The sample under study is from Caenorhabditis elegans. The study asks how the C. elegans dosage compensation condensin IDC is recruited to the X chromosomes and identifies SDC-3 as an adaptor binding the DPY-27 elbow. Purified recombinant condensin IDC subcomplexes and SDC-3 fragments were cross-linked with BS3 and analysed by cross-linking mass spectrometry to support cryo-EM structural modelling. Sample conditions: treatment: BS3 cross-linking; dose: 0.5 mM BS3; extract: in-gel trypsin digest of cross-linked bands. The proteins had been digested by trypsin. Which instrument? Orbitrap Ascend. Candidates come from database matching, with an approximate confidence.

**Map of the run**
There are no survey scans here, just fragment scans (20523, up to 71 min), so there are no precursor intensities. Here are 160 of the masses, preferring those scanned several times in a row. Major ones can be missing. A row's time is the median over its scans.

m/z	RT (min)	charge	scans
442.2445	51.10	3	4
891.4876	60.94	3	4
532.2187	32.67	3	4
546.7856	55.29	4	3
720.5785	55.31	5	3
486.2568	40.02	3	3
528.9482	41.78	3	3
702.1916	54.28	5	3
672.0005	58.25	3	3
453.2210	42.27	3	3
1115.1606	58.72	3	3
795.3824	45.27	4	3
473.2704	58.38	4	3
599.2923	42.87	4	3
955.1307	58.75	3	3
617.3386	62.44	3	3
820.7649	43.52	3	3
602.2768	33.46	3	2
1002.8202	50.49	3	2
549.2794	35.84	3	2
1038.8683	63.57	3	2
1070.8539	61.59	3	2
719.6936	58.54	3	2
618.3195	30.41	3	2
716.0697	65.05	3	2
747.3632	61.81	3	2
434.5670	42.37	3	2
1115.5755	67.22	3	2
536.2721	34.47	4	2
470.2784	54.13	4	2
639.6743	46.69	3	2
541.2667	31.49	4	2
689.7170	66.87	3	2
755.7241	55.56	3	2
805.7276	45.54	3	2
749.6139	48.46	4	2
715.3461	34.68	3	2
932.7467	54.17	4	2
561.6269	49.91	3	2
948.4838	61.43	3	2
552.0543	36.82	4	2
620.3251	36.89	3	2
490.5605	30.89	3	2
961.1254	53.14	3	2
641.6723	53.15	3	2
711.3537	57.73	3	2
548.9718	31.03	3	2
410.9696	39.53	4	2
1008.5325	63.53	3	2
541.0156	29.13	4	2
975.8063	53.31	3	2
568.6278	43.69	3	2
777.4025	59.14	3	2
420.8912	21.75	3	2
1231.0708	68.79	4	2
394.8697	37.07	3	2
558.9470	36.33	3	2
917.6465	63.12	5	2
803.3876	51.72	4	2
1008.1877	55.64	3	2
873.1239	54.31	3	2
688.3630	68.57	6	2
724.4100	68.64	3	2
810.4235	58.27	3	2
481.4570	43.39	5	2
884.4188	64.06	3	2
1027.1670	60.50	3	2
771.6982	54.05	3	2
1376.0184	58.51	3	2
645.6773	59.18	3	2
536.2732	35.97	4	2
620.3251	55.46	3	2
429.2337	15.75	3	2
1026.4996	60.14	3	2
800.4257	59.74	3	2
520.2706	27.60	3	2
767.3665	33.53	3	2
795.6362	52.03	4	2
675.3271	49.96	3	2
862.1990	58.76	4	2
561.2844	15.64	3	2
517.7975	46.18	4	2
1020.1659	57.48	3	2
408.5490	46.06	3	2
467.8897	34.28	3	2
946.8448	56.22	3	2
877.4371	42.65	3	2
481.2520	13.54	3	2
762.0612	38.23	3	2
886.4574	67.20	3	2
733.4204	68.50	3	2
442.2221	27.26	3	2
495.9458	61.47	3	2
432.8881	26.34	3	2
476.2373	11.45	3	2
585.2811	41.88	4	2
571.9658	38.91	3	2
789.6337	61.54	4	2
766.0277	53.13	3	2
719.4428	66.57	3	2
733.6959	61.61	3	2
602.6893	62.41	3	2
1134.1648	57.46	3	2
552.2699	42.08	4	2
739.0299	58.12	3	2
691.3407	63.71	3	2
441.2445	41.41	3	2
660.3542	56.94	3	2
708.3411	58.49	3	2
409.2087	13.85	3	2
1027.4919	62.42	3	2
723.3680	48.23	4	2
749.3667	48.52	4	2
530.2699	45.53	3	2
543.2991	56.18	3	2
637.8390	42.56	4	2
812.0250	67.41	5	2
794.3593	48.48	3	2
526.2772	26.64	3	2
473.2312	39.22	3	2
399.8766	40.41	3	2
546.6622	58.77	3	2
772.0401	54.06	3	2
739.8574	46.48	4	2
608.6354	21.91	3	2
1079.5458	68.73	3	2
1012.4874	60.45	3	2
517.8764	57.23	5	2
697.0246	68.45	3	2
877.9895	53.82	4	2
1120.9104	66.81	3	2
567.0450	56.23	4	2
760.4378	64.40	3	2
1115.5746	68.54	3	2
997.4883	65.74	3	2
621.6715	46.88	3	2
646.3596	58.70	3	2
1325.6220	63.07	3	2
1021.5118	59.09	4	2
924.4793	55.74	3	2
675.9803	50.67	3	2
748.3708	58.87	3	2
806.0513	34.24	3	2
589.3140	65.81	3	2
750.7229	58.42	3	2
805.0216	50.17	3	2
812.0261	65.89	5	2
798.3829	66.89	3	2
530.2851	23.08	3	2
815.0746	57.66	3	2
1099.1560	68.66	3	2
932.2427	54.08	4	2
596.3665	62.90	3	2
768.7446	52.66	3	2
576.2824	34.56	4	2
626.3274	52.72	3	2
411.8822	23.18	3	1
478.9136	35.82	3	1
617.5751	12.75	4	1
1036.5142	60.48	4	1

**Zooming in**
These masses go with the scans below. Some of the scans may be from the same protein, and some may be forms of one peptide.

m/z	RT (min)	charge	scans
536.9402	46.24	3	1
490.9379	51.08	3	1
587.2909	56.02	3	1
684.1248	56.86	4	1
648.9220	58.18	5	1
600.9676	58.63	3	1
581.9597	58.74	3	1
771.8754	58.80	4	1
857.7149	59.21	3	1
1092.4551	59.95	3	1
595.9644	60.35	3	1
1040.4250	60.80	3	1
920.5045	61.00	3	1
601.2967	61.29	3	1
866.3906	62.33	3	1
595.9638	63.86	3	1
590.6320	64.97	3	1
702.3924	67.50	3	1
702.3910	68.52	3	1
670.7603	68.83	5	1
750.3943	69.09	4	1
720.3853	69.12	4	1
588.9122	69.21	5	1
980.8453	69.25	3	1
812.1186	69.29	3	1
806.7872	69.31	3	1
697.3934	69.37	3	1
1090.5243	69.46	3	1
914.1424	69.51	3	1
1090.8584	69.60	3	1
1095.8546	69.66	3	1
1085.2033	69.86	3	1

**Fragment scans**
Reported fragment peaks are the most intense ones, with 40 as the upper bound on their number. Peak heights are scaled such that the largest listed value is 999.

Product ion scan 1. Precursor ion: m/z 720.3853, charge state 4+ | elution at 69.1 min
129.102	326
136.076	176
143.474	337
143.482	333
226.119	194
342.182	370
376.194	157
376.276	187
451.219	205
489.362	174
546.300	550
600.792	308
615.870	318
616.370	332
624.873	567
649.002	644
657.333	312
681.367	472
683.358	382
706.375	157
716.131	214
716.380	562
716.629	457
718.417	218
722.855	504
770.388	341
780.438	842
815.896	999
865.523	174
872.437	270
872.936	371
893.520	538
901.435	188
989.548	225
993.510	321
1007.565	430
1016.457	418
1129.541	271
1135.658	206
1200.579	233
Peptide: RPIEANVINKLWMIALDMSHGINSR (0.99)
Marked peaks: 376.194 y3, 546.300 y5, 683.358 y6, 342.182 y6++, 770.388 y7, 901.435 y8, 451.219 y8++, 1016.457 y9, 1129.541 y10, 1200.579 y11, 600.792 y11++, 657.333 y12++, 722.855 y13++, 815.896 y14++, 872.437 y15++, 993.510 y17++, 681.367 b6, 780.438 b7, 893.520 b8, 1007.565 b9, 1135.658 b10, 624.873 b11++, 989.548 b17++, 615.870 b11-H2O++, 865.523 a8, 716.131 parent-NH3++++, 616.370 b11-H2O++ 13C, 716.380 parent-NH3++++ 13C, 716.629 parent-NH3++++ 13C2, 872.936 y15++ 13C

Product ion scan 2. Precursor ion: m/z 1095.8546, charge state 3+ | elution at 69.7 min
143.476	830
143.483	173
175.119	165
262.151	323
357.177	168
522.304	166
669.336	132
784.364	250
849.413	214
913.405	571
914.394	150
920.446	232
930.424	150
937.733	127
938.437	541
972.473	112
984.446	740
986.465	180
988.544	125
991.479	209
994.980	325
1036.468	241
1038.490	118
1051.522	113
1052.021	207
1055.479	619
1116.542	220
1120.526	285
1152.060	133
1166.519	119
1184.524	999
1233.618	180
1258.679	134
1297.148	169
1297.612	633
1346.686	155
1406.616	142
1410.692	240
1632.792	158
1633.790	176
Peptide: SM(+15.99)C(+57.02)SLVWRPSADILNELIEAAEDM(+15.99)FISR (0.98)
Marked peaks: 175.119 y1, 262.151 y2, 522.304 y4, 669.336 y5, 784.364 y6, 913.405 y7, 984.446 y8, 1055.479 y9, 1184.524 y10, 1297.612 y11, 1410.692 y12, 1036.468 b8, 1406.616 b12, 1632.792 b14, 938.437 b16++, 994.980 b17++, 1051.522 b18++, 849.413 y7-CH4SO, 920.446 y8-CH4SO, 991.479 y9-CH4SO, 1120.526 y10-CH4SO, 1166.519 y10-H2O, 1346.686 y12-CH4SO, 1116.542 y20-H2O++, 972.473 b8-CH4SO, 986.465 b17-NH3++, 357.177 internal LNE, 1052.021 b18++ 13C, 1633.790 b14 13C

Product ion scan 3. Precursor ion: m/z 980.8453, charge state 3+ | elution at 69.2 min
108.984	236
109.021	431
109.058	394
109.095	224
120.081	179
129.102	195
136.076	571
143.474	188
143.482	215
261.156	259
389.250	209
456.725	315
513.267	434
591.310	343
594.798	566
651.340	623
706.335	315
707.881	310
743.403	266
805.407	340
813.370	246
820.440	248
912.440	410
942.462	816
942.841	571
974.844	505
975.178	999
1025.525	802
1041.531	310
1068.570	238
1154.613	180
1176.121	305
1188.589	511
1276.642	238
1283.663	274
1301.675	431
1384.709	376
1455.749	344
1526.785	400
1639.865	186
Peptide: DRPSVEEVIYLLAATELVHVDSDKNK (0.99)
Marked peaks: 261.156 y2, 389.250 y3, 591.310 y5, 706.335 y6, 805.407 y7, 942.462 y8, 1041.531 y9, 1154.613 y10, 1283.663 y11, 1384.709 y12, 1455.749 y13, 1526.785 y14, 1639.865 y15, 820.440 y15++, 813.370 b7, 912.440 b8, 456.725 b8++, 1025.525 b9, 513.267 b9++, 1188.589 b10, 594.798 b10++, 1301.675 b11, 651.340 b11++, 707.881 b12++, 743.403 b13++, 1068.570 b19++, 1276.642 b23++, 129.102 y1-H2O, 974.844 parent-H2O+++, 975.178 parent-NH3+++, 136.076 imm. Y

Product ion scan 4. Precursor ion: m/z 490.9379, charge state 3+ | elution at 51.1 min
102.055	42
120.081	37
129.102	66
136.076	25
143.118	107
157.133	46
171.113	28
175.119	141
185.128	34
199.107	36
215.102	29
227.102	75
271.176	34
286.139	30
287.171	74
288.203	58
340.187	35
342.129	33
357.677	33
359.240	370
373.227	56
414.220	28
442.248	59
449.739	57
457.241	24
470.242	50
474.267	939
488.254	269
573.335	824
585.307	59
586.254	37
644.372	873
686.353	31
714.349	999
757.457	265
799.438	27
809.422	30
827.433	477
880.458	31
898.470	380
Peptide: KLMDPELAVDALR (0.99)
Marked peaks: 175.119 y1, 288.203 y2, 359.240 y3, 474.267 y4, 573.335 y5, 287.171 y5++, 644.372 y6, 757.457 y7, 373.227 b3, 488.254 b4, 585.307 b5, 714.349 b6, 357.677 b6++, 827.433 b7, 414.220 b7++, 898.470 b8, 449.739 b8++, 271.176 y2-NH3, 457.241 y4-NH3, 470.242 b4-H2O, 809.422 b7-H2O, 880.458 b8-H2O, 686.353 a6, 799.438 a7, 143.118 internal AV-CO, 157.133 internal LA-CO, 171.113 internal AV, 185.128 internal LA, 199.107 internal PE-CO, 215.102 internal VD, 227.102 internal PE, 286.139 internal AVD, 340.187 internal PEL, 342.129 internal DPE, 102.055 imm. E

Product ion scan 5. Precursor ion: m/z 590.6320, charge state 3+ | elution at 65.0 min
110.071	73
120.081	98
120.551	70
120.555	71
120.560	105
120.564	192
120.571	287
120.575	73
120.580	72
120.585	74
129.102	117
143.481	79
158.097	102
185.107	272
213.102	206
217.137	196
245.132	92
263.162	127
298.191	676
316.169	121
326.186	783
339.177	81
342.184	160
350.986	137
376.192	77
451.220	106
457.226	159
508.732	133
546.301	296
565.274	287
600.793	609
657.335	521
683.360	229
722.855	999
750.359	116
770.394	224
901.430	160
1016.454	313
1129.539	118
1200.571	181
Compared with scan 1, this peptide measures about 1108.64 Da lighter. Recurring here: scan 1's y8, y8++, y9, y10, y11, y11++, y12++ and y13++.
Peptide: (+26.02)-LWMIALDMSHGINSR (0.65)
Marked peaks: 376.192 y3, 546.301 y5, 683.360 y6, 342.184 y6++, 770.394 y7, 901.430 y8, 451.220 y8++, 1016.454 y9, 508.732 y9++, 1129.539 y10, 565.274 y10++, 1200.571 y11, 600.793 y11++, 657.335 y12++, 722.855 y13++, 326.186 b2, 457.226 b3, 298.191 a2, 217.137 internal MI-CO, 245.132 internal MI, 316.169 internal MIA, 110.071 imm. H

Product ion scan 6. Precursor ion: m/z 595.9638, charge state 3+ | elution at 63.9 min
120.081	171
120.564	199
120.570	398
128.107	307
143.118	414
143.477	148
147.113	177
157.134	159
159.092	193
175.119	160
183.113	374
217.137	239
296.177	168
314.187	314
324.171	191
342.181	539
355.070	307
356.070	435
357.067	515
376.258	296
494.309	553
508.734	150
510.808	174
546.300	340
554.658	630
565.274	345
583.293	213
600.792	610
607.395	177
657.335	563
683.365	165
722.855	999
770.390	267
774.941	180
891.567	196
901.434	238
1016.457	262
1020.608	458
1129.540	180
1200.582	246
Relative to scan 1, this peptide measures about 1092.64 Da lighter. Shared peaks include scan 1's y6, y7, y8, y9, y10, y11, y11++ and y13++.
Peptide: (+42.01)-LWMIALDMSHGINSR (0.65)
Marked peaks: 175.119 y1, 546.300 y5, 683.365 y6, 770.390 y7, 901.434 y8, 1016.457 y9, 508.734 y9++, 1129.540 y10, 565.274 y10++, 1200.582 y11, 600.792 y11++, 722.855 y13++, 342.181 b2, 324.171 b2-H2O, 128.107 a1, 314.187 a2, 159.092 imm. W

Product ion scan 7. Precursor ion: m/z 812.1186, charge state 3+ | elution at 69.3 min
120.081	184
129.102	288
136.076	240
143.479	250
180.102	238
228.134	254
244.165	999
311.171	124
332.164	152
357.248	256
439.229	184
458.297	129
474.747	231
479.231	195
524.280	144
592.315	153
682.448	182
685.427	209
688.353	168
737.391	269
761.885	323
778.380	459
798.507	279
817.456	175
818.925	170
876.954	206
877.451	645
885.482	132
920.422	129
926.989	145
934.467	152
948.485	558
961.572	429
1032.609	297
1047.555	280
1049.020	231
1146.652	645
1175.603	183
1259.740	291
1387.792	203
Peptide: LM(+15.99)AFIGEVAVQLNAYIQVTIPK (0.99)
Marked peaks: 244.165 y2, 357.248 y3, 458.297 y4, 685.427 y6, 798.507 y7, 961.572 y8, 1032.609 y9, 1146.652 y10, 1259.740 y11, 1387.792 y12, 332.164 b3, 479.231 b4, 592.315 b5, 778.380 b7, 877.451 b8, 948.485 b9, 1047.555 b10, 1175.603 b11, 129.102 y1-H2O, 228.134 internal VQ, 120.081 imm. F, 136.076 imm. Y

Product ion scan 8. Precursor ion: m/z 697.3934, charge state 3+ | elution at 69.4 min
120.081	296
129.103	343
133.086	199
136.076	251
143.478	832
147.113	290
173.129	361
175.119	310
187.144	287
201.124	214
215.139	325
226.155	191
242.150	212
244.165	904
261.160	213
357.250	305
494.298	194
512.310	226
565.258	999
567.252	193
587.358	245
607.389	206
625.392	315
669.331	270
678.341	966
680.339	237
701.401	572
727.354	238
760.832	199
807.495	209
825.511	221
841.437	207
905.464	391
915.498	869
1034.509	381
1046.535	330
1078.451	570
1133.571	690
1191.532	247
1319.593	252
Peptide: LTITTILSLSMDVNVMLPK via the M+1 peak (0.99)
Marked peaks: 147.113 y1, 244.165 y2, 357.250 y3, 587.358 y5, 701.401 y6, 915.498 y8, 1046.535 y9, 1133.571 y10, 215.139 b2, 129.103 y1-H2O, 226.155 y2-H2O, 512.310 b5-H2O, 625.392 b6-H2O, 825.511 b8-H2O, 187.144 a2

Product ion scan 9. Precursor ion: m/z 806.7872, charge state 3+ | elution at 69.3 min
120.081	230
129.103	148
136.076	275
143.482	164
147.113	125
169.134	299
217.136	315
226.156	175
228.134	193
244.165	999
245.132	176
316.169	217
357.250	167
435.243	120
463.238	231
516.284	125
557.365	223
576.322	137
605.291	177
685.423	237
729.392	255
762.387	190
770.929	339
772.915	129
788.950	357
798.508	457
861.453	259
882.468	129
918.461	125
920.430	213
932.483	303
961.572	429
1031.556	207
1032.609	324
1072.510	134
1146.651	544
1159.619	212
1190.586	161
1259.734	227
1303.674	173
Relative to scan 7, the neutral mass is about 15.99 Da lighter. Shared peaks include that scan's y2, y3, y6, y7, y8, y9, y10 and y11. Moved by the same mass: scan 7's b3 to 316.169, b4 to 463.238, b5 to 576.322, b7 to 762.387, b8 to 861.453.
Peptide: LMAFIGEVAVQLNAYIQVTIPK (0.99)
Marked peaks: 147.113 y1, 244.165 y2, 357.250 y3, 557.365 y5, 685.423 y6, 798.508 y7, 961.572 y8, 1032.609 y9, 1146.651 y10, 1259.734 y11, 245.132 b2, 316.169 b3, 463.238 b4, 576.322 b5, 762.387 b7, 861.453 b8, 932.483 b9, 1031.556 b10, 1159.619 b11, 129.103 y1-H2O, 226.156 y2-H2O, 217.136 a2, 435.243 a4, 228.134 internal VQ, 120.081 imm. F, 136.076 imm. Y

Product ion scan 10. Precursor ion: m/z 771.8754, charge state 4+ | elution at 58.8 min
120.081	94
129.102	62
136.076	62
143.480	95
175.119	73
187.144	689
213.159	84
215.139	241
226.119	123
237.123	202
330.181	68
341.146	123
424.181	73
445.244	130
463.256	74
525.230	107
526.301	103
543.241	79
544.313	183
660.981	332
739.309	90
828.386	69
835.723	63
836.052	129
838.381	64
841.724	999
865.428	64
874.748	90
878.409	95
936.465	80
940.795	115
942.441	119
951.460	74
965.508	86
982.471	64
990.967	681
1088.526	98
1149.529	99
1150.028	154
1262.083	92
Peptide: TIFTVPQDTTPGATSNDLHHLVSVMC(+57.02)DK (0.90)
Marked peaks: 739.309 y6, 838.381 y7, 951.460 y8, 1088.526 y9, 878.409 y15++, 942.441 y17++, 990.967 y18++, 660.981 y18+++, 1149.529 y21++, 1262.083 y23++, 841.724 y23+++, 874.748 y24+++, 215.139 b2, 463.256 b4, 129.102 y1-H2O, 445.244 b4-H2O, 544.313 b5-H2O, 187.144 a2, 213.159 internal LV, 226.119 internal PQ, 341.146 internal PQD, 543.241 internal PQDTT, 120.081 imm. F, 1150.028 y21++ 13C

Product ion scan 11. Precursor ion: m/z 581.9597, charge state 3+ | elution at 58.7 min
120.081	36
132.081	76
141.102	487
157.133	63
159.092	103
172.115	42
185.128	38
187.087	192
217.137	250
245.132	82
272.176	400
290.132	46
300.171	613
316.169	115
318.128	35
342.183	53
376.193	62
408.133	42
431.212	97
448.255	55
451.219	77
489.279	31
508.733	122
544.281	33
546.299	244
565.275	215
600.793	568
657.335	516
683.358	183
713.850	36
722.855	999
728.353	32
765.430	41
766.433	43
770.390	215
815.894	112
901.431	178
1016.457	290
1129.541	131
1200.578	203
Relative to scan 1, this peptide measures about 1134.65 Da lighter. The peaks in common include that scan's y8++, y9, y10, y11, y11++, y12++, y13++ and y14++.
Peptide: LWMIALDMSHGINSR (0.99)
Marked peaks: 376.193 y3, 489.279 y4, 546.299 y5, 683.358 y6, 342.183 y6++, 770.390 y7, 901.431 y8, 451.219 y8++, 1016.457 y9, 508.733 y9++, 1129.541 y10, 565.275 y10++, 1200.578 y11, 600.793 y11++, 657.335 y12++, 722.855 y13++, 815.894 y14++, 300.171 b2, 431.212 b3, 713.850 y13-H2O++, 272.176 a2, 157.133 internal IA-CO, 185.128 internal IA, 217.137 internal MI-CO, 245.132 internal MI, 290.132 internal WM-CO, 316.169 internal MIA, 318.128 internal WM, 159.092 imm. W

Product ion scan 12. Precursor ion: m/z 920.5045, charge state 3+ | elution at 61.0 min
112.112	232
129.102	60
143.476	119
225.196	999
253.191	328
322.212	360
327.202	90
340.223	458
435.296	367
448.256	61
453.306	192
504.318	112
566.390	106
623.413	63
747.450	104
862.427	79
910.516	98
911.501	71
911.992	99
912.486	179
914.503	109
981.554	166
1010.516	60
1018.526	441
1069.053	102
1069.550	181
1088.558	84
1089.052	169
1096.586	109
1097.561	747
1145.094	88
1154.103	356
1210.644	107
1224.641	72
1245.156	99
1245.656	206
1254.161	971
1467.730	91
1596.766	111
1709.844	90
Peptide: (+26.02)-IISILGTPTKLENEQDAYSRPLFK (0.90)
Marked peaks: 504.318 y4, 747.450 y6, 910.516 y7, 981.554 y8, 1096.586 y9, 1224.641 y10, 1467.730 y12, 1596.766 y13, 1709.844 y14, 1018.526 y17++, 1069.053 y18++, 1097.561 y19++, 1154.103 y20++, 1210.644 y21++, 1254.161 y22++, 253.191 b2, 340.223 b3, 453.306 b4, 566.390 b5, 623.413 b6, 129.102 y1-H2O, 1088.558 y19-H2O++, 1089.052 y19-NH3++, 1145.094 y20-H2O++, 1245.156 y22-H2O++, 1245.656 y22-NH3++, 322.212 b3-H2O, 435.296 b4-H2O, 112.112 a1, 225.196 a2, 914.503 parent-H2O+++, 327.202 internal PTK, 1069.550 y18++ 13C

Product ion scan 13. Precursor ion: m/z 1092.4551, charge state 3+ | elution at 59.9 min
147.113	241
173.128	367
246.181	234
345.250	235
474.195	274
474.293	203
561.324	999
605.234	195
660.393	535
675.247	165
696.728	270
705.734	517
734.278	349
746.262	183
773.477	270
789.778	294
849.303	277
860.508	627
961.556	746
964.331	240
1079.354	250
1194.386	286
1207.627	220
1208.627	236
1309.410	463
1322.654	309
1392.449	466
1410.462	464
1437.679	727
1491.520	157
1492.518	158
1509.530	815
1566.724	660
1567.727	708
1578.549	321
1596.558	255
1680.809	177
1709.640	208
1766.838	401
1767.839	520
Peptide: RSDDMEDDDDDTVSLEDDDMTSLVSEVVK (0.99)
Marked peaks: 147.113 y1, 246.181 y2, 345.250 y3, 173.128 y3++, 474.293 y4, 561.324 y5, 660.393 y6, 773.477 y7, 860.508 y8, 961.556 y9, 1207.627 y11, 1322.654 y12, 1437.679 y13, 1566.724 y14, 1766.838 y16, 474.195 b4, 605.234 b5, 734.278 b6, 849.303 b7, 964.331 b8, 1079.354 b9, 1194.386 b10, 1309.410 b11, 1410.462 b12, 705.734 b12++, 1509.530 b13, 1596.558 b14, 1709.640 b15, 1392.449 b12-H2O, 696.728 b12-H2O++, 1491.520 b13-H2O, 746.262 b13-H2O++, 1578.549 b14-H2O, 789.778 b14-H2O++, 1208.627 y11 13C, 1492.518 b13-H2O 13C, 1567.727 y14 13C, 1767.839 y16 13C

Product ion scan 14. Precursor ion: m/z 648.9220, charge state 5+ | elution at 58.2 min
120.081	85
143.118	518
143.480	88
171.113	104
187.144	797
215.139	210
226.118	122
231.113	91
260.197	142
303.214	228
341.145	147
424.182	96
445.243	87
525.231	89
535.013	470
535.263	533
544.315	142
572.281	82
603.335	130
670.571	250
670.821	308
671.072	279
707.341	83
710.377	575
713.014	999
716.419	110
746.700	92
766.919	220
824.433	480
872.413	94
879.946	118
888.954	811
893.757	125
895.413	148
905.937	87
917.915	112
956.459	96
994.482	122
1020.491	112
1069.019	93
Relative to scan 10, the neutral mass is about 156.10 Da heavier. Shared peaks include that scan's b2. Shifted by that mass, divided by the ion's charge: scan 10's y6 to 895.413 (y7 here), y7 to 994.482 (y8 here), y15++ to 956.459 (y16++ here), y17++ to 1020.491 (y18++ here), y18++ to 1069.019 (y19++ here).
Peptide: TIFTVPQDTTPGATSNDLHHLVSVMC(+57.02)DKR (0.90)
Marked peaks: 303.214 y2, 895.413 y7, 994.482 y8, 905.937 y15++, 956.459 y16++, 1020.491 y18++, 1069.019 y19++, 713.014 y19+++, 746.700 y20+++, 893.757 y24+++, 215.139 b2, 445.243 b4-H2O, 544.315 b5-H2O, 187.144 a2, 226.118 internal PGA, 341.145 internal PQD, 120.081 imm. F

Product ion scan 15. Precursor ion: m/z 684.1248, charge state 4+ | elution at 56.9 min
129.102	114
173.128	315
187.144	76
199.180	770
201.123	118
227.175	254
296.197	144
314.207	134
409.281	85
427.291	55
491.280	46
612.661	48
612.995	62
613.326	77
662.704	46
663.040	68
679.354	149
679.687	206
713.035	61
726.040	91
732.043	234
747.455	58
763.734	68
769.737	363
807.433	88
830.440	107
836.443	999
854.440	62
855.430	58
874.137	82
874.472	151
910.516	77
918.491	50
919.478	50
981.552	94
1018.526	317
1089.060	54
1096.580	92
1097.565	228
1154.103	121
Relative to scan 12, this peptide measures about 26.02 Da lighter. Shared peaks include that scan's y6, y7, y8, y9, y17++, y19++ and y20++. Moved by the same mass: that scan's b2 to 227.175, b3 to 314.207, b4 to 427.291.
Peptide: IISILGTPTKLENEQDAYSRPLFK (0.99)
Marked peaks: 747.455 y6, 910.516 y7, 981.552 y8, 491.280 y8++, 1096.580 y9, 855.430 y14++, 919.478 y15++, 613.326 y15+++, 1018.526 y17++, 679.354 y17+++, 713.035 y18+++, 1097.565 y19++, 732.043 y19+++, 1154.103 y20++, 769.737 y20+++, 807.433 y21+++, 836.443 y22+++, 874.137 y23+++, 227.175 b2, 314.207 b3, 427.291 b4, 129.102 y1-H2O, 296.197 b3-H2O, 409.281 b4-H2O, 199.180 a2, 173.128 internal IS-CO, 201.123 internal IS, 679.687 y17+++ 13C, 874.472 y23+++ 13C

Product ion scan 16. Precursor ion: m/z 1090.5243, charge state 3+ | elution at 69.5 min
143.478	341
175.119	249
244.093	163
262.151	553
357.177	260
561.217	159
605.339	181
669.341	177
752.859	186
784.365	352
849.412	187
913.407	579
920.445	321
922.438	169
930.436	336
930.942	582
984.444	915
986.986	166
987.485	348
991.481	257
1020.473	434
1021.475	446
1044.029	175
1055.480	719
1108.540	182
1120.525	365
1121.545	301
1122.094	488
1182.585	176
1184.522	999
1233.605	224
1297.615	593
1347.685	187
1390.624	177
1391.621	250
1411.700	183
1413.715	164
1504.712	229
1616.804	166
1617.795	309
Relative to scan 2, the neutral mass is about 15.99 Da lighter. The peaks in common include that scan's y2, y5, y6, y7, y8, y9, y10 and y11. Shifted by that mass, divided by the ion's charge: scan 2's b8 to 1020.473, b12 to 1390.624, b14 to 1616.804, b16++ to 930.436, b17++ to 986.986.
Peptide: SMC(+57.02)SLVWRPSADILNELIEAAEDM(+15.99)FISR (0.90)
Marked peaks: 175.119 y1, 262.151 y2, 669.341 y5, 784.365 y6, 913.407 y7, 984.444 y8, 1055.480 y9, 1184.522 y10, 1297.615 y11, 1020.473 b8, 1390.624 b12, 1616.804 b14, 930.436 b16++, 986.986 b17++, 1504.712 b26++, 605.339 y5-CH4SO, 849.412 y7-CH4SO, 920.445 y8-CH4SO, 991.481 y9-CH4SO, 1120.525 y10-CH4SO, 1233.605 y11-CH4SO, 561.217 b5-H2O, 244.093 internal NE, 357.177 internal LNE, 930.942 b16++ 13C, 987.485 b17++ 13C, 1021.475 b8 13C, 1391.621 b12 13C, 1617.795 b14 13C

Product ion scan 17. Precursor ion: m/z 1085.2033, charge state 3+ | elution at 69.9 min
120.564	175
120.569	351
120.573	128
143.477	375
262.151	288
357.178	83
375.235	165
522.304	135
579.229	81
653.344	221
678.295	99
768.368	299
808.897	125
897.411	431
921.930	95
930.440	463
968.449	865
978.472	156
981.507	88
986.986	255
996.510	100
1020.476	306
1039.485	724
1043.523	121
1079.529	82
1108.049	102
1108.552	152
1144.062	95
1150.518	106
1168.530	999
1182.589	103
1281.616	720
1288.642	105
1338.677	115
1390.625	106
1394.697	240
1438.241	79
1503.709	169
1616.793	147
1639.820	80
Against scan 16, this peptide measures about 15.96 Da lighter. Recurring here: that scan's b8, b12, b14, b16++, b17++ and y2.
Peptide: SMC(+57.02)SLVWRPSADILNELIEAAEDMFISR (0.90)
Marked peaks: 262.151 y2, 375.235 y3, 522.304 y4, 653.344 y5, 768.368 y6, 897.411 y7, 968.449 y8, 1039.485 y9, 1168.530 y10, 1281.616 y11, 1394.697 y12, 1288.642 y22++, 1438.241 y25++, 579.229 b5, 678.295 b6, 1020.476 b8, 1390.625 b12, 1503.709 b13, 1616.793 b14, 808.897 b14++, 930.440 b16++, 986.986 b17++, 1043.523 b18++, 1108.049 b19++, 1150.518 y10-H2O, 1108.552 y20-H2O++, 921.930 b16-NH3++, 978.472 b17-NH3++, 1079.529 parent-NH3+++, 357.178 internal LNE

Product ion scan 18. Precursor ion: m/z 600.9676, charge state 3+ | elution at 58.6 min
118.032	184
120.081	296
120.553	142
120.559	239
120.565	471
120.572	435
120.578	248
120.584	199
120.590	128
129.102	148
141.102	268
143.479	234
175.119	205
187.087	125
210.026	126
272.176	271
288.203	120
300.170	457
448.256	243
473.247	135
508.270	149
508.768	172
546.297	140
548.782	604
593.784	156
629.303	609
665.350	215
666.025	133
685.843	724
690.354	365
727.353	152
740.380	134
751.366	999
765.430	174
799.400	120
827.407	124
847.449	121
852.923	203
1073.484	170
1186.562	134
Against scan 11, this peptide measures about 57.02 Da heavier. Shared peaks include that scan's b2 and y5. Shifted by that mass, divided by the ion's charge: that scan's y6 to 740.380, y7 to 827.407, y9 to 1073.484, y10 to 1186.562, y10++ to 593.784.
Peptide: LWMIALDMSH(+57.02)GINSR (0.75)
Marked peaks: 175.119 y1, 546.297 y5, 740.380 y6, 827.407 y7, 1073.484 y9, 1186.562 y10, 593.784 y10++, 629.303 y11++, 685.843 y12++, 751.366 y13++, 300.170 b2, 272.176 a2

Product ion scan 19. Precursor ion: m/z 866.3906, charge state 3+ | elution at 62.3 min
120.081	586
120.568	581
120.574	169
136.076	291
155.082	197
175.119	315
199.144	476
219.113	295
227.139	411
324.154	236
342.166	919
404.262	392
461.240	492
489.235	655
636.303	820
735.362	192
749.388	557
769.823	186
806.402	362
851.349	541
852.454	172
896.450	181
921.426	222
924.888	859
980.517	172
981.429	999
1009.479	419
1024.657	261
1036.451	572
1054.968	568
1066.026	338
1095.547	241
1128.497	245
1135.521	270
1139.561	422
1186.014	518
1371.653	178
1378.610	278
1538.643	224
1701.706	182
Peptide: (+26.02)-ISDFFLFYC(+57.02)DQVDDATDDTRK (0.85)
Marked peaks: 404.262 y3, 735.362 y6, 806.402 y7, 921.426 y8, 1036.451 y9, 1135.521 y10, 1378.610 y12, 1538.643 y13, 769.823 y13++, 1701.706 y14, 851.349 y14++, 924.888 y15++, 981.429 y16++, 1054.968 y17++, 1128.497 y18++, 1186.014 y19++, 227.139 b2, 342.166 b3, 489.235 b4, 636.303 b5, 749.388 b6, 896.450 b7, 324.154 b3-H2O, 199.144 a2, 461.240 a4, 120.081 imm. F, 136.076 imm. Y

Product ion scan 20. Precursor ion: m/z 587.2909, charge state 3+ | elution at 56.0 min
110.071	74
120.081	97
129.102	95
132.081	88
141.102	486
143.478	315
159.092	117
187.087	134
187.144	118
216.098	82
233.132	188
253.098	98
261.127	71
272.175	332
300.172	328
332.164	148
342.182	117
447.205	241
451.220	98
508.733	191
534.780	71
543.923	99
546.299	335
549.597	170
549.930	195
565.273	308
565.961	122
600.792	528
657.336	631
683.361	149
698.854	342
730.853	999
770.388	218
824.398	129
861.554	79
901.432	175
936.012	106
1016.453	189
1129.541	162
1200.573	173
Against scan 11, this peptide measures about 15.99 Da heavier. The peaks in common include that scan's y8++, y9, y9++, y10, y10++, y11, y11++ and y12++. Shifted by that mass, divided by the ion's charge: that scan's b3 to 447.205, y13++ to 730.853.
Peptide: LWM(+15.99)IALDMSHGINSR (0.99)
Marked peaks: 546.299 y5, 683.361 y6, 342.182 y6++, 770.388 y7, 901.432 y8, 451.220 y8++, 1016.453 y9, 508.733 y9++, 1129.541 y10, 565.273 y10++, 1200.573 y11, 600.792 y11++, 657.336 y12++, 730.853 y13++, 549.597 y14+++, 300.172 b2, 447.205 b3, 698.854 y13-CH4SO++, 272.175 a2, 565.961 parent-CH4SO+++, 233.132 internal M(+15.99)I-CO, 261.127 internal M(+15.99)I, 332.164 internal M(+15.99)IA, 110.071 imm. H, 159.092 imm. W, 549.930 y14+++ 13C

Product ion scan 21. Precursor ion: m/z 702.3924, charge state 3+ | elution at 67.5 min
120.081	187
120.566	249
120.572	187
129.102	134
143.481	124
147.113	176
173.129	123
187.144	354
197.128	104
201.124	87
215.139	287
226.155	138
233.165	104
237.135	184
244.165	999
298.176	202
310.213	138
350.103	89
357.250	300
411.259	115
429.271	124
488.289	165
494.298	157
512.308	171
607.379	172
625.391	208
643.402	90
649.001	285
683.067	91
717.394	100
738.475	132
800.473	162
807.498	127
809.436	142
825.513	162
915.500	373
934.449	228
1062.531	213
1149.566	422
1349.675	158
Peptide: LTITTILSLSM(+15.99)DVNVMLPK (0.99)
Marked peaks: 147.113 y1, 244.165 y2, 357.250 y3, 488.289 y4, 800.473 y7, 915.500 y8, 1062.531 y9, 1149.566 y10, 1349.675 y12, 215.139 b2, 429.271 b4, 643.402 b6, 129.102 y1-H2O, 226.155 y2-H2O, 197.128 b2-H2O, 310.213 b3-H2O, 411.259 b4-H2O, 512.308 b5-H2O, 625.391 b6-H2O, 738.475 b7-H2O, 825.513 b8-H2O, 187.144 a2, 173.129 internal LS-CO, 201.124 internal LS, 350.103 internal SM(+15.99)D

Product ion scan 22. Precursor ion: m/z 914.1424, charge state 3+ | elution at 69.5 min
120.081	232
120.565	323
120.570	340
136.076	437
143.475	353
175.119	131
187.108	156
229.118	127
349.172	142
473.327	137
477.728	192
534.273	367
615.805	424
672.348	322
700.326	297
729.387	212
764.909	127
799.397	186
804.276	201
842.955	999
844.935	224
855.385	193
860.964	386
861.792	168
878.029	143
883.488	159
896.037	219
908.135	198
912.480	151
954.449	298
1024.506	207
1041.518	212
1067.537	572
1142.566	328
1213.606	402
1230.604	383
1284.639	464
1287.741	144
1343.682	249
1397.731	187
Peptide: no confident match

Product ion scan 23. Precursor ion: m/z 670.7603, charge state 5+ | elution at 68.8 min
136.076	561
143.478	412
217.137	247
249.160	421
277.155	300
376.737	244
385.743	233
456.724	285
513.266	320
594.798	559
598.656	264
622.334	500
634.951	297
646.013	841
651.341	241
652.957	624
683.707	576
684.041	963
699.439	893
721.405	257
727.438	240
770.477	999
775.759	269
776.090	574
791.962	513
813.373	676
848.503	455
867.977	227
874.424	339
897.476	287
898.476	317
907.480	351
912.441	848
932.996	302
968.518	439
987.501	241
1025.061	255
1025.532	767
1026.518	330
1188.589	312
Peptide: DRPSVEEVIYLLAATELVHVDSDKNK(+57.02)VPR (0.10); alternatively DRPSVEEVIYLLAATELVHVDSDK(+57.02)NKVPR (0.10); alternatively DRPSVEEVIYLLAATELVH(+57.02)VDSDKNKVPR (0.10)
The fragments leave the site open.
Marked peaks for the first candidate: 897.476 y15++, 598.656 y15+++, 932.996 y16++, 622.334 y16+++, 968.518 y17++, 646.013 y17+++, 1025.061 y18++, 683.707 y18+++, 721.405 y19+++, 775.759 y20+++, 813.373 b7, 912.441 b8, 456.724 b8++, 1025.532 b9, 513.266 b9++, 1188.589 b10, 594.798 b10++, 651.341 b11++, 249.160 internal IY-CO, 277.155 internal IY, 136.076 imm. Y, 684.041 y18+++ 13C, 776.090 y20+++ 13C

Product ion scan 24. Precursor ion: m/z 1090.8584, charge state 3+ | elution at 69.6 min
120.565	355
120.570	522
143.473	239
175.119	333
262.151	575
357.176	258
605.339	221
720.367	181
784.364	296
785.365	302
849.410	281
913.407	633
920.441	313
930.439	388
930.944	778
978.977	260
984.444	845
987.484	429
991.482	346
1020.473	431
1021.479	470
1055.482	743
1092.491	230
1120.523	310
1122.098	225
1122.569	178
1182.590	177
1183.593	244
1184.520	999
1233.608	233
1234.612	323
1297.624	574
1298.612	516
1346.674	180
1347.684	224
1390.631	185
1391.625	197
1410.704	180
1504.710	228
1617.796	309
Peptide: SMC(+57.02)SLVWRPSADILN(+0.98)ELIEAAEDM(+15.99)FISR (0.40)
Marked peaks: 175.119 y1, 262.151 y2, 784.364 y6, 913.407 y7, 984.444 y8, 1055.482 y9, 1184.520 y10, 1297.624 y11, 1410.704 y12, 1346.674 y23++, 1020.473 b8, 1390.631 b12, 930.944 b16++, 987.484 b17++, 605.339 y5-CH4SO, 720.367 y6-CH4SO, 849.410 y7-CH4SO, 920.441 y8-CH4SO, 991.482 y9-CH4SO, 1120.523 y10-CH4SO, 1233.608 y11-CH4SO, 978.977 b17-NH3++, 1021.479 b8 13C, 1234.612 y11-CH4SO 13C, 1391.625 b12 13C

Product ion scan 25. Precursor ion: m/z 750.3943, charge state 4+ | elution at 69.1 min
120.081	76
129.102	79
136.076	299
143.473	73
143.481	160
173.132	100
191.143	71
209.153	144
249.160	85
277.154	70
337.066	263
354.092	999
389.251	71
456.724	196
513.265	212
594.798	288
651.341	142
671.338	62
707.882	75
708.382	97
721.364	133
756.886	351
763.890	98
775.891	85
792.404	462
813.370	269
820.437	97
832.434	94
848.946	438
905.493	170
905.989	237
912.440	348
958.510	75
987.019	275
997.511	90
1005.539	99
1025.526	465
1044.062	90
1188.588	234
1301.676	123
Peptide: unknown

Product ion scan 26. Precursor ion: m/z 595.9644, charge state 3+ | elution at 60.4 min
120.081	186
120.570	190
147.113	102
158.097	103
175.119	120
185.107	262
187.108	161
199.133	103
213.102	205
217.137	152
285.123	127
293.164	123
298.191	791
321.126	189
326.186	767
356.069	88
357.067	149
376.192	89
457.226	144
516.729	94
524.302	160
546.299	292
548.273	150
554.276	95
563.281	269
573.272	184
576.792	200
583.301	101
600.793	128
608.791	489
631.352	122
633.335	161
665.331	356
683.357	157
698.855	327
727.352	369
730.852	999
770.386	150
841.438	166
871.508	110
Relative to scan 20, the neutral mass is about 26.02 Da heavier. Recurring here: that scan's y5, y6, y7 and y13++. Shifted by that mass: that scan's b2 to 326.186.
Peptide: (+26.02)-LWMIALDM(+15.99)SHGINSR (0.80)
Marked peaks: 175.119 y1, 376.192 y3, 546.299 y5, 683.357 y6, 770.386 y7, 516.729 y9++, 573.272 y10++, 608.791 y11++, 665.331 y12++, 730.852 y13++, 326.186 b2, 457.226 b3, 576.792 y11-CH4SO++, 633.335 y12-CH4SO++, 698.855 y13-CH4SO++, 298.191 a2

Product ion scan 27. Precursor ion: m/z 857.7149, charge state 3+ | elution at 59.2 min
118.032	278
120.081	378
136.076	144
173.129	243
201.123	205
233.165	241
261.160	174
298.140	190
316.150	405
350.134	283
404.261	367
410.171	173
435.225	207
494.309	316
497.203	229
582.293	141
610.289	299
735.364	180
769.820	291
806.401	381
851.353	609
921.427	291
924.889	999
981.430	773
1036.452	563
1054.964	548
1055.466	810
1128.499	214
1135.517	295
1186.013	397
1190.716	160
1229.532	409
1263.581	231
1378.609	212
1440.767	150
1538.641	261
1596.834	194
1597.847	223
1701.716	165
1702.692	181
Against scan 19, the neutral mass is about 26.03 Da lighter. Shared peaks include scan 19's y13++, y14, y14++, y15++, y16++, y17++, y18++ and y19++. Moved by the same mass: that scan's b5 to 610.289.
Peptide: ISDFFLFYC(+57.02)DQVDDATDDTRK (0.99)
Marked peaks: 404.261 y3, 735.364 y6, 806.401 y7, 921.427 y8, 1036.452 y9, 1135.517 y10, 1263.581 y11, 1378.609 y12, 1538.641 y13, 769.820 y13++, 1701.716 y14, 851.353 y14++, 924.889 y15++, 981.430 y16++, 1054.964 y17++, 1128.499 y18++, 1186.013 y19++, 1229.532 y20++, 201.123 b2, 316.150 b3, 610.289 b5, 298.140 b3-H2O, 173.129 a2, 582.293 a5, 233.165 internal FL-CO, 261.160 internal FL, 350.134 internal SDF, 410.171 internal DFF, 497.203 internal SDFF, 120.081 imm. F, 136.076 imm. Y, 1055.466 y17++ 13C

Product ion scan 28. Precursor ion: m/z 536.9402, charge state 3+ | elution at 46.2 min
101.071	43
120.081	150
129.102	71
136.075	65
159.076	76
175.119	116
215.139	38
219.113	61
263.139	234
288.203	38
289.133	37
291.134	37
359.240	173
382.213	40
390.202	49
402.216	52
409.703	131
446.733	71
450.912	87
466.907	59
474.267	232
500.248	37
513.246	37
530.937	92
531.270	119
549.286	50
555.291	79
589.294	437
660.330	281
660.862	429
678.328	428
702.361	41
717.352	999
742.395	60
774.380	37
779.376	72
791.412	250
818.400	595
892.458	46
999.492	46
Peptide: C(+57.02)KLFEITGADDAIR (0.99)
Marked peaks: 175.119 y1, 288.203 y2, 359.240 y3, 474.267 y4, 589.294 y5, 660.330 y6, 717.352 y7, 818.400 y8, 409.703 y8++, 289.133 b2, 402.216 b3, 549.286 b4, 678.328 b5, 791.412 b6, 892.458 b7, 446.733 b7++, 774.380 b6-NH3, 530.937 parent-H2O+++, 531.270 parent-NH3+++, 159.076 internal TG, 215.139 internal IT, 390.202 internal LFE, 120.081 imm. F

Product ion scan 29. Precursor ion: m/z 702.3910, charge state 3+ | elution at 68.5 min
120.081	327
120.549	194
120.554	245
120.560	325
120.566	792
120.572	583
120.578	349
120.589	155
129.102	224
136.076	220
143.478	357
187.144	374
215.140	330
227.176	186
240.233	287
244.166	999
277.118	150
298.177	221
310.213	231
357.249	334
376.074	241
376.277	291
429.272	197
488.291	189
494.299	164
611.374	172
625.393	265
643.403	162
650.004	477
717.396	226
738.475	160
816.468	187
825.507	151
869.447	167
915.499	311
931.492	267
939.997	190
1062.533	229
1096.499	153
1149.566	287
The same precursor as scan 21. A modification may sit on another residue here, which would move the fragments between the two sites. Recurring here: that scan's b2, b4, b6, y2, y3, y9 and y10.
Peptide: LTITTILSLSMDVNVM(+15.99)LPK (0.95)
Marked peaks: 244.166 y2, 357.249 y3, 717.396 y6, 816.468 y7, 931.492 y8, 1062.533 y9, 1149.566 y10, 215.140 b2, 429.272 b4, 643.403 b6, 129.102 y1-H2O, 310.213 b3-H2O, 625.393 b6-H2O, 738.475 b7-H2O, 825.507 b8-H2O, 187.144 a2

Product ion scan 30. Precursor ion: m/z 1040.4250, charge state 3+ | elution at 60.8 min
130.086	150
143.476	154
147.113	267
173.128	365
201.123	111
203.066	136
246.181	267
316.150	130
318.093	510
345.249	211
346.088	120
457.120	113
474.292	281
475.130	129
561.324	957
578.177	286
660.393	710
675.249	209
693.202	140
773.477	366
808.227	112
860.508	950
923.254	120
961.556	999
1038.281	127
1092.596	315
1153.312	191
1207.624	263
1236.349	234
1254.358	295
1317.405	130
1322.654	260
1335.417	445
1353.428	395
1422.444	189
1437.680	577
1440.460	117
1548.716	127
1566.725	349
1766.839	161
Against scan 13, the neutral mass is about 156.09 Da lighter. Recurring here: scan 13's y7, y8, y9, y11, y12, y13, y14 and y16. Shifted by that mass: scan 13's b6 to 578.177 (b5 here), b7 to 693.202 (b6 here), b8 to 808.227 (b7 here), b9 to 923.254 (b8 here), b10 to 1038.281 (b9 here).
Peptide: SDDMEDDDDDTVSLEDDDMTSLVSEVVK (0.99)
Marked peaks: 147.113 y1, 246.181 y2, 345.249 y3, 173.128 y3++, 474.292 y4, 561.324 y5, 660.393 y6, 773.477 y7, 860.508 y8, 961.556 y9, 1092.596 y10, 1207.624 y11, 1322.654 y12, 1437.680 y13, 1566.725 y14, 1766.839 y16, 203.066 b2, 318.093 b3, 578.177 b5, 693.202 b6, 808.227 b7, 923.254 b8, 1038.281 b9, 1153.312 b10, 1254.358 b11, 1353.428 b12, 1440.460 b13, 130.086 y1-NH3, 1548.716 y14-H2O, 1236.349 b11-H2O, 1335.417 b12-H2O, 1422.444 b13-H2O, 201.123 internal TV, 316.150 internal DTV, 346.088 internal DDD, 475.130 internal EDDD

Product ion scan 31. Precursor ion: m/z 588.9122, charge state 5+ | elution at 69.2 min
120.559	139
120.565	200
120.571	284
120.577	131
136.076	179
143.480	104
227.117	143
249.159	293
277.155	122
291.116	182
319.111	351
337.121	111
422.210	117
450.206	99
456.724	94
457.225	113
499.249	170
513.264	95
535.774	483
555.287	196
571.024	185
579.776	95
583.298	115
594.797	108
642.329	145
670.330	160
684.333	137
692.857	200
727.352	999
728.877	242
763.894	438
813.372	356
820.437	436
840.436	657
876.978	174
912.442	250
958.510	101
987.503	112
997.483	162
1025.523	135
Same neutral mass as scan 3, at another charge and at about the same time. Recurring here: scan 3's b7, b8, b8++, b9, b9++, b10++ and y15++.
Peptide: DRPSVEEVIYLLAATELVHVDSDKNK (0.90)
Marked peaks: 642.329 y11++, 692.857 y12++, 763.894 y14++, 820.437 y15++, 876.978 y16++, 958.510 y17++, 555.287 b5, 684.333 b6, 813.372 b7, 912.442 b8, 456.724 b8++, 1025.523 b9, 513.264 b9++, 594.797 b10++, 457.225 internal VEEV, 136.076 imm. Y

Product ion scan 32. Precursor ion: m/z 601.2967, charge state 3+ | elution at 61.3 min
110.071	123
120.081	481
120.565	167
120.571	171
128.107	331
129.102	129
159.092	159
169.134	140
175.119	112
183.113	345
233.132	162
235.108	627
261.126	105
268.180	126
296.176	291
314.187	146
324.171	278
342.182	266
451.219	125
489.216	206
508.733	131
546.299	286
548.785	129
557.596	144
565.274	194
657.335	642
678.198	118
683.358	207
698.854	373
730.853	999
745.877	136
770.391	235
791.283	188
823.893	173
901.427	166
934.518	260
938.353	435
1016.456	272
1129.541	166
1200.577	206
Compared with scan 20, the neutral mass is about 42.02 Da heavier. Shared peaks include that scan's y8++, y9, y9++, y10, y10++, y11, y12++ and y13++. Shifted by that mass: that scan's b2 to 342.182, b3 to 489.216.
Peptide: (+42.01)-LWM(+15.99)IALDMSHGINSR (0.70)
Marked peaks: 175.119 y1, 546.299 y5, 683.358 y6, 770.391 y7, 901.427 y8, 451.219 y8++, 1016.456 y9, 508.733 y9++, 1129.541 y10, 565.274 y10++, 1200.577 y11, 657.335 y12++, 730.853 y13++, 823.893 y14++, 342.182 b2, 489.216 b3, 698.854 y13-CH4SO++, 324.171 b2-H2O, 128.107 a1, 314.187 a2, 233.132 internal M(+15.99)I-CO, 261.126 internal M(+15.99)I, 110.071 imm. H, 159.092 imm. W

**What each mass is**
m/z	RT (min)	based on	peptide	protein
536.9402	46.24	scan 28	C(+57.02)KLFEITGADDAIR	dpy-28
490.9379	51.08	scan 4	KLMDPELAVDALR	dpy-28
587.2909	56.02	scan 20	LWM(+15.99)IALDMSHGINSR	dpy-28
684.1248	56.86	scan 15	IISILGTPTKLENEQDAYSRPLFK	dpy-28
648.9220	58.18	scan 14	TIFTVPQDTTPGATSNDLHHLVSVMC(+57.02)DKR	dpy-28
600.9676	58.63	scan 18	LWMIALDMSH(+57.02)GINSR (uncertain)	dpy-28, if the peptide is right
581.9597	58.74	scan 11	LWMIALDMSHGINSR	dpy-28
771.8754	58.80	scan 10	TIFTVPQDTTPGATSNDLHHLVSVMC(+57.02)DK	dpy-28
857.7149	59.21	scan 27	ISDFFLFYC(+57.02)DQVDDATDDTRK	dpy-28
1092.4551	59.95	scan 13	RSDDMEDDDDDTVSLEDDDMTSLVSEVVK	dpy-28
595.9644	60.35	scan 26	(+26.02)-LWMIALDM(+15.99)SHGINSR (uncertain)	dpy-28, if the peptide is right
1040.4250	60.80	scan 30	SDDMEDDDDDTVSLEDDDMTSLVSEVVK	dpy-28
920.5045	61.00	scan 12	(+26.02)-IISILGTPTKLENEQDAYSRPLFK	dpy-28
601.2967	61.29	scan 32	(+42.01)-LWM(+15.99)IALDMSHGINSR (uncertain)	dpy-28, if the peptide is right
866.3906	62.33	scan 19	(+26.02)-ISDFFLFYC(+57.02)DQVDDATDDTRK	dpy-28
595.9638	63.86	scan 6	(+42.01)-LWMIALDMSHGINSR (uncertain)	dpy-28, if the peptide is right
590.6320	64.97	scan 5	(+26.02)-LWMIALDMSHGINSR (uncertain)	dpy-28, if the peptide is right
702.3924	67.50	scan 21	LTITTILSLSM(+15.99)DVNVMLPK	dpy-28
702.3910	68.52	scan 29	LTITTILSLSMDVNVM(+15.99)LPK	dpy-28
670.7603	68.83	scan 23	DRPSVEEVIYLLAATELVHVDSDKNK(+57.02)VPR (only a guess)	dpy-28, if the peptide is right
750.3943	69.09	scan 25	unlabelled	-
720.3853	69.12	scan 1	RPIEANVINKLWMIALDMSHGINSR	dpy-28
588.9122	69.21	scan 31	DRPSVEEVIYLLAATELVHVDSDKNK	dpy-28
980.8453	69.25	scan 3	DRPSVEEVIYLLAATELVHVDSDKNK	dpy-28
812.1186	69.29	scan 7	LM(+15.99)AFIGEVAVQLNAYIQVTIPK	dpy-28
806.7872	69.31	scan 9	LMAFIGEVAVQLNAYIQVTIPK	dpy-28
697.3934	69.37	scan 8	LTITTILSLSMDVNVMLPK via the M+1 peak	dpy-28
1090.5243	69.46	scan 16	SMC(+57.02)SLVWRPSADILNELIEAAEDM(+15.99)FISR	dpy-28
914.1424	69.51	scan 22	unlabelled	-
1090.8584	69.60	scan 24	SMC(+57.02)SLVWRPSADILN(+0.98)ELIEAAEDM(+15.99)FISR (only a guess)	dpy-28, if the peptide is right
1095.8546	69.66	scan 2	SM(+15.99)C(+57.02)SLVWRPSADILNELIEAAEDM(+15.99)FISR	dpy-28
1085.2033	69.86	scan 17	SMC(+57.02)SLVWRPSADILNELIEAAEDMFISR	dpy-28

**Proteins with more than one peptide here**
- Scans 1, 2, 3, 4, 7, 8, 9, 10, 11, 12, 13, 14, 15, 16, 17, 19, 20, 21, 27, 28, 29, 30 and 31: 14 peptides of Condensin complex subunit 1 (dpy-28, Q9U2M1). These scans cover residues 610-638, 726-767, 796-821, 827-851, 882-918, 954-972, 984-1004, 1025-1046 and 1085-1113 of its 1499 residues. Scans 5, 6, 18, 23, 24, 26 and 32 may belong here too.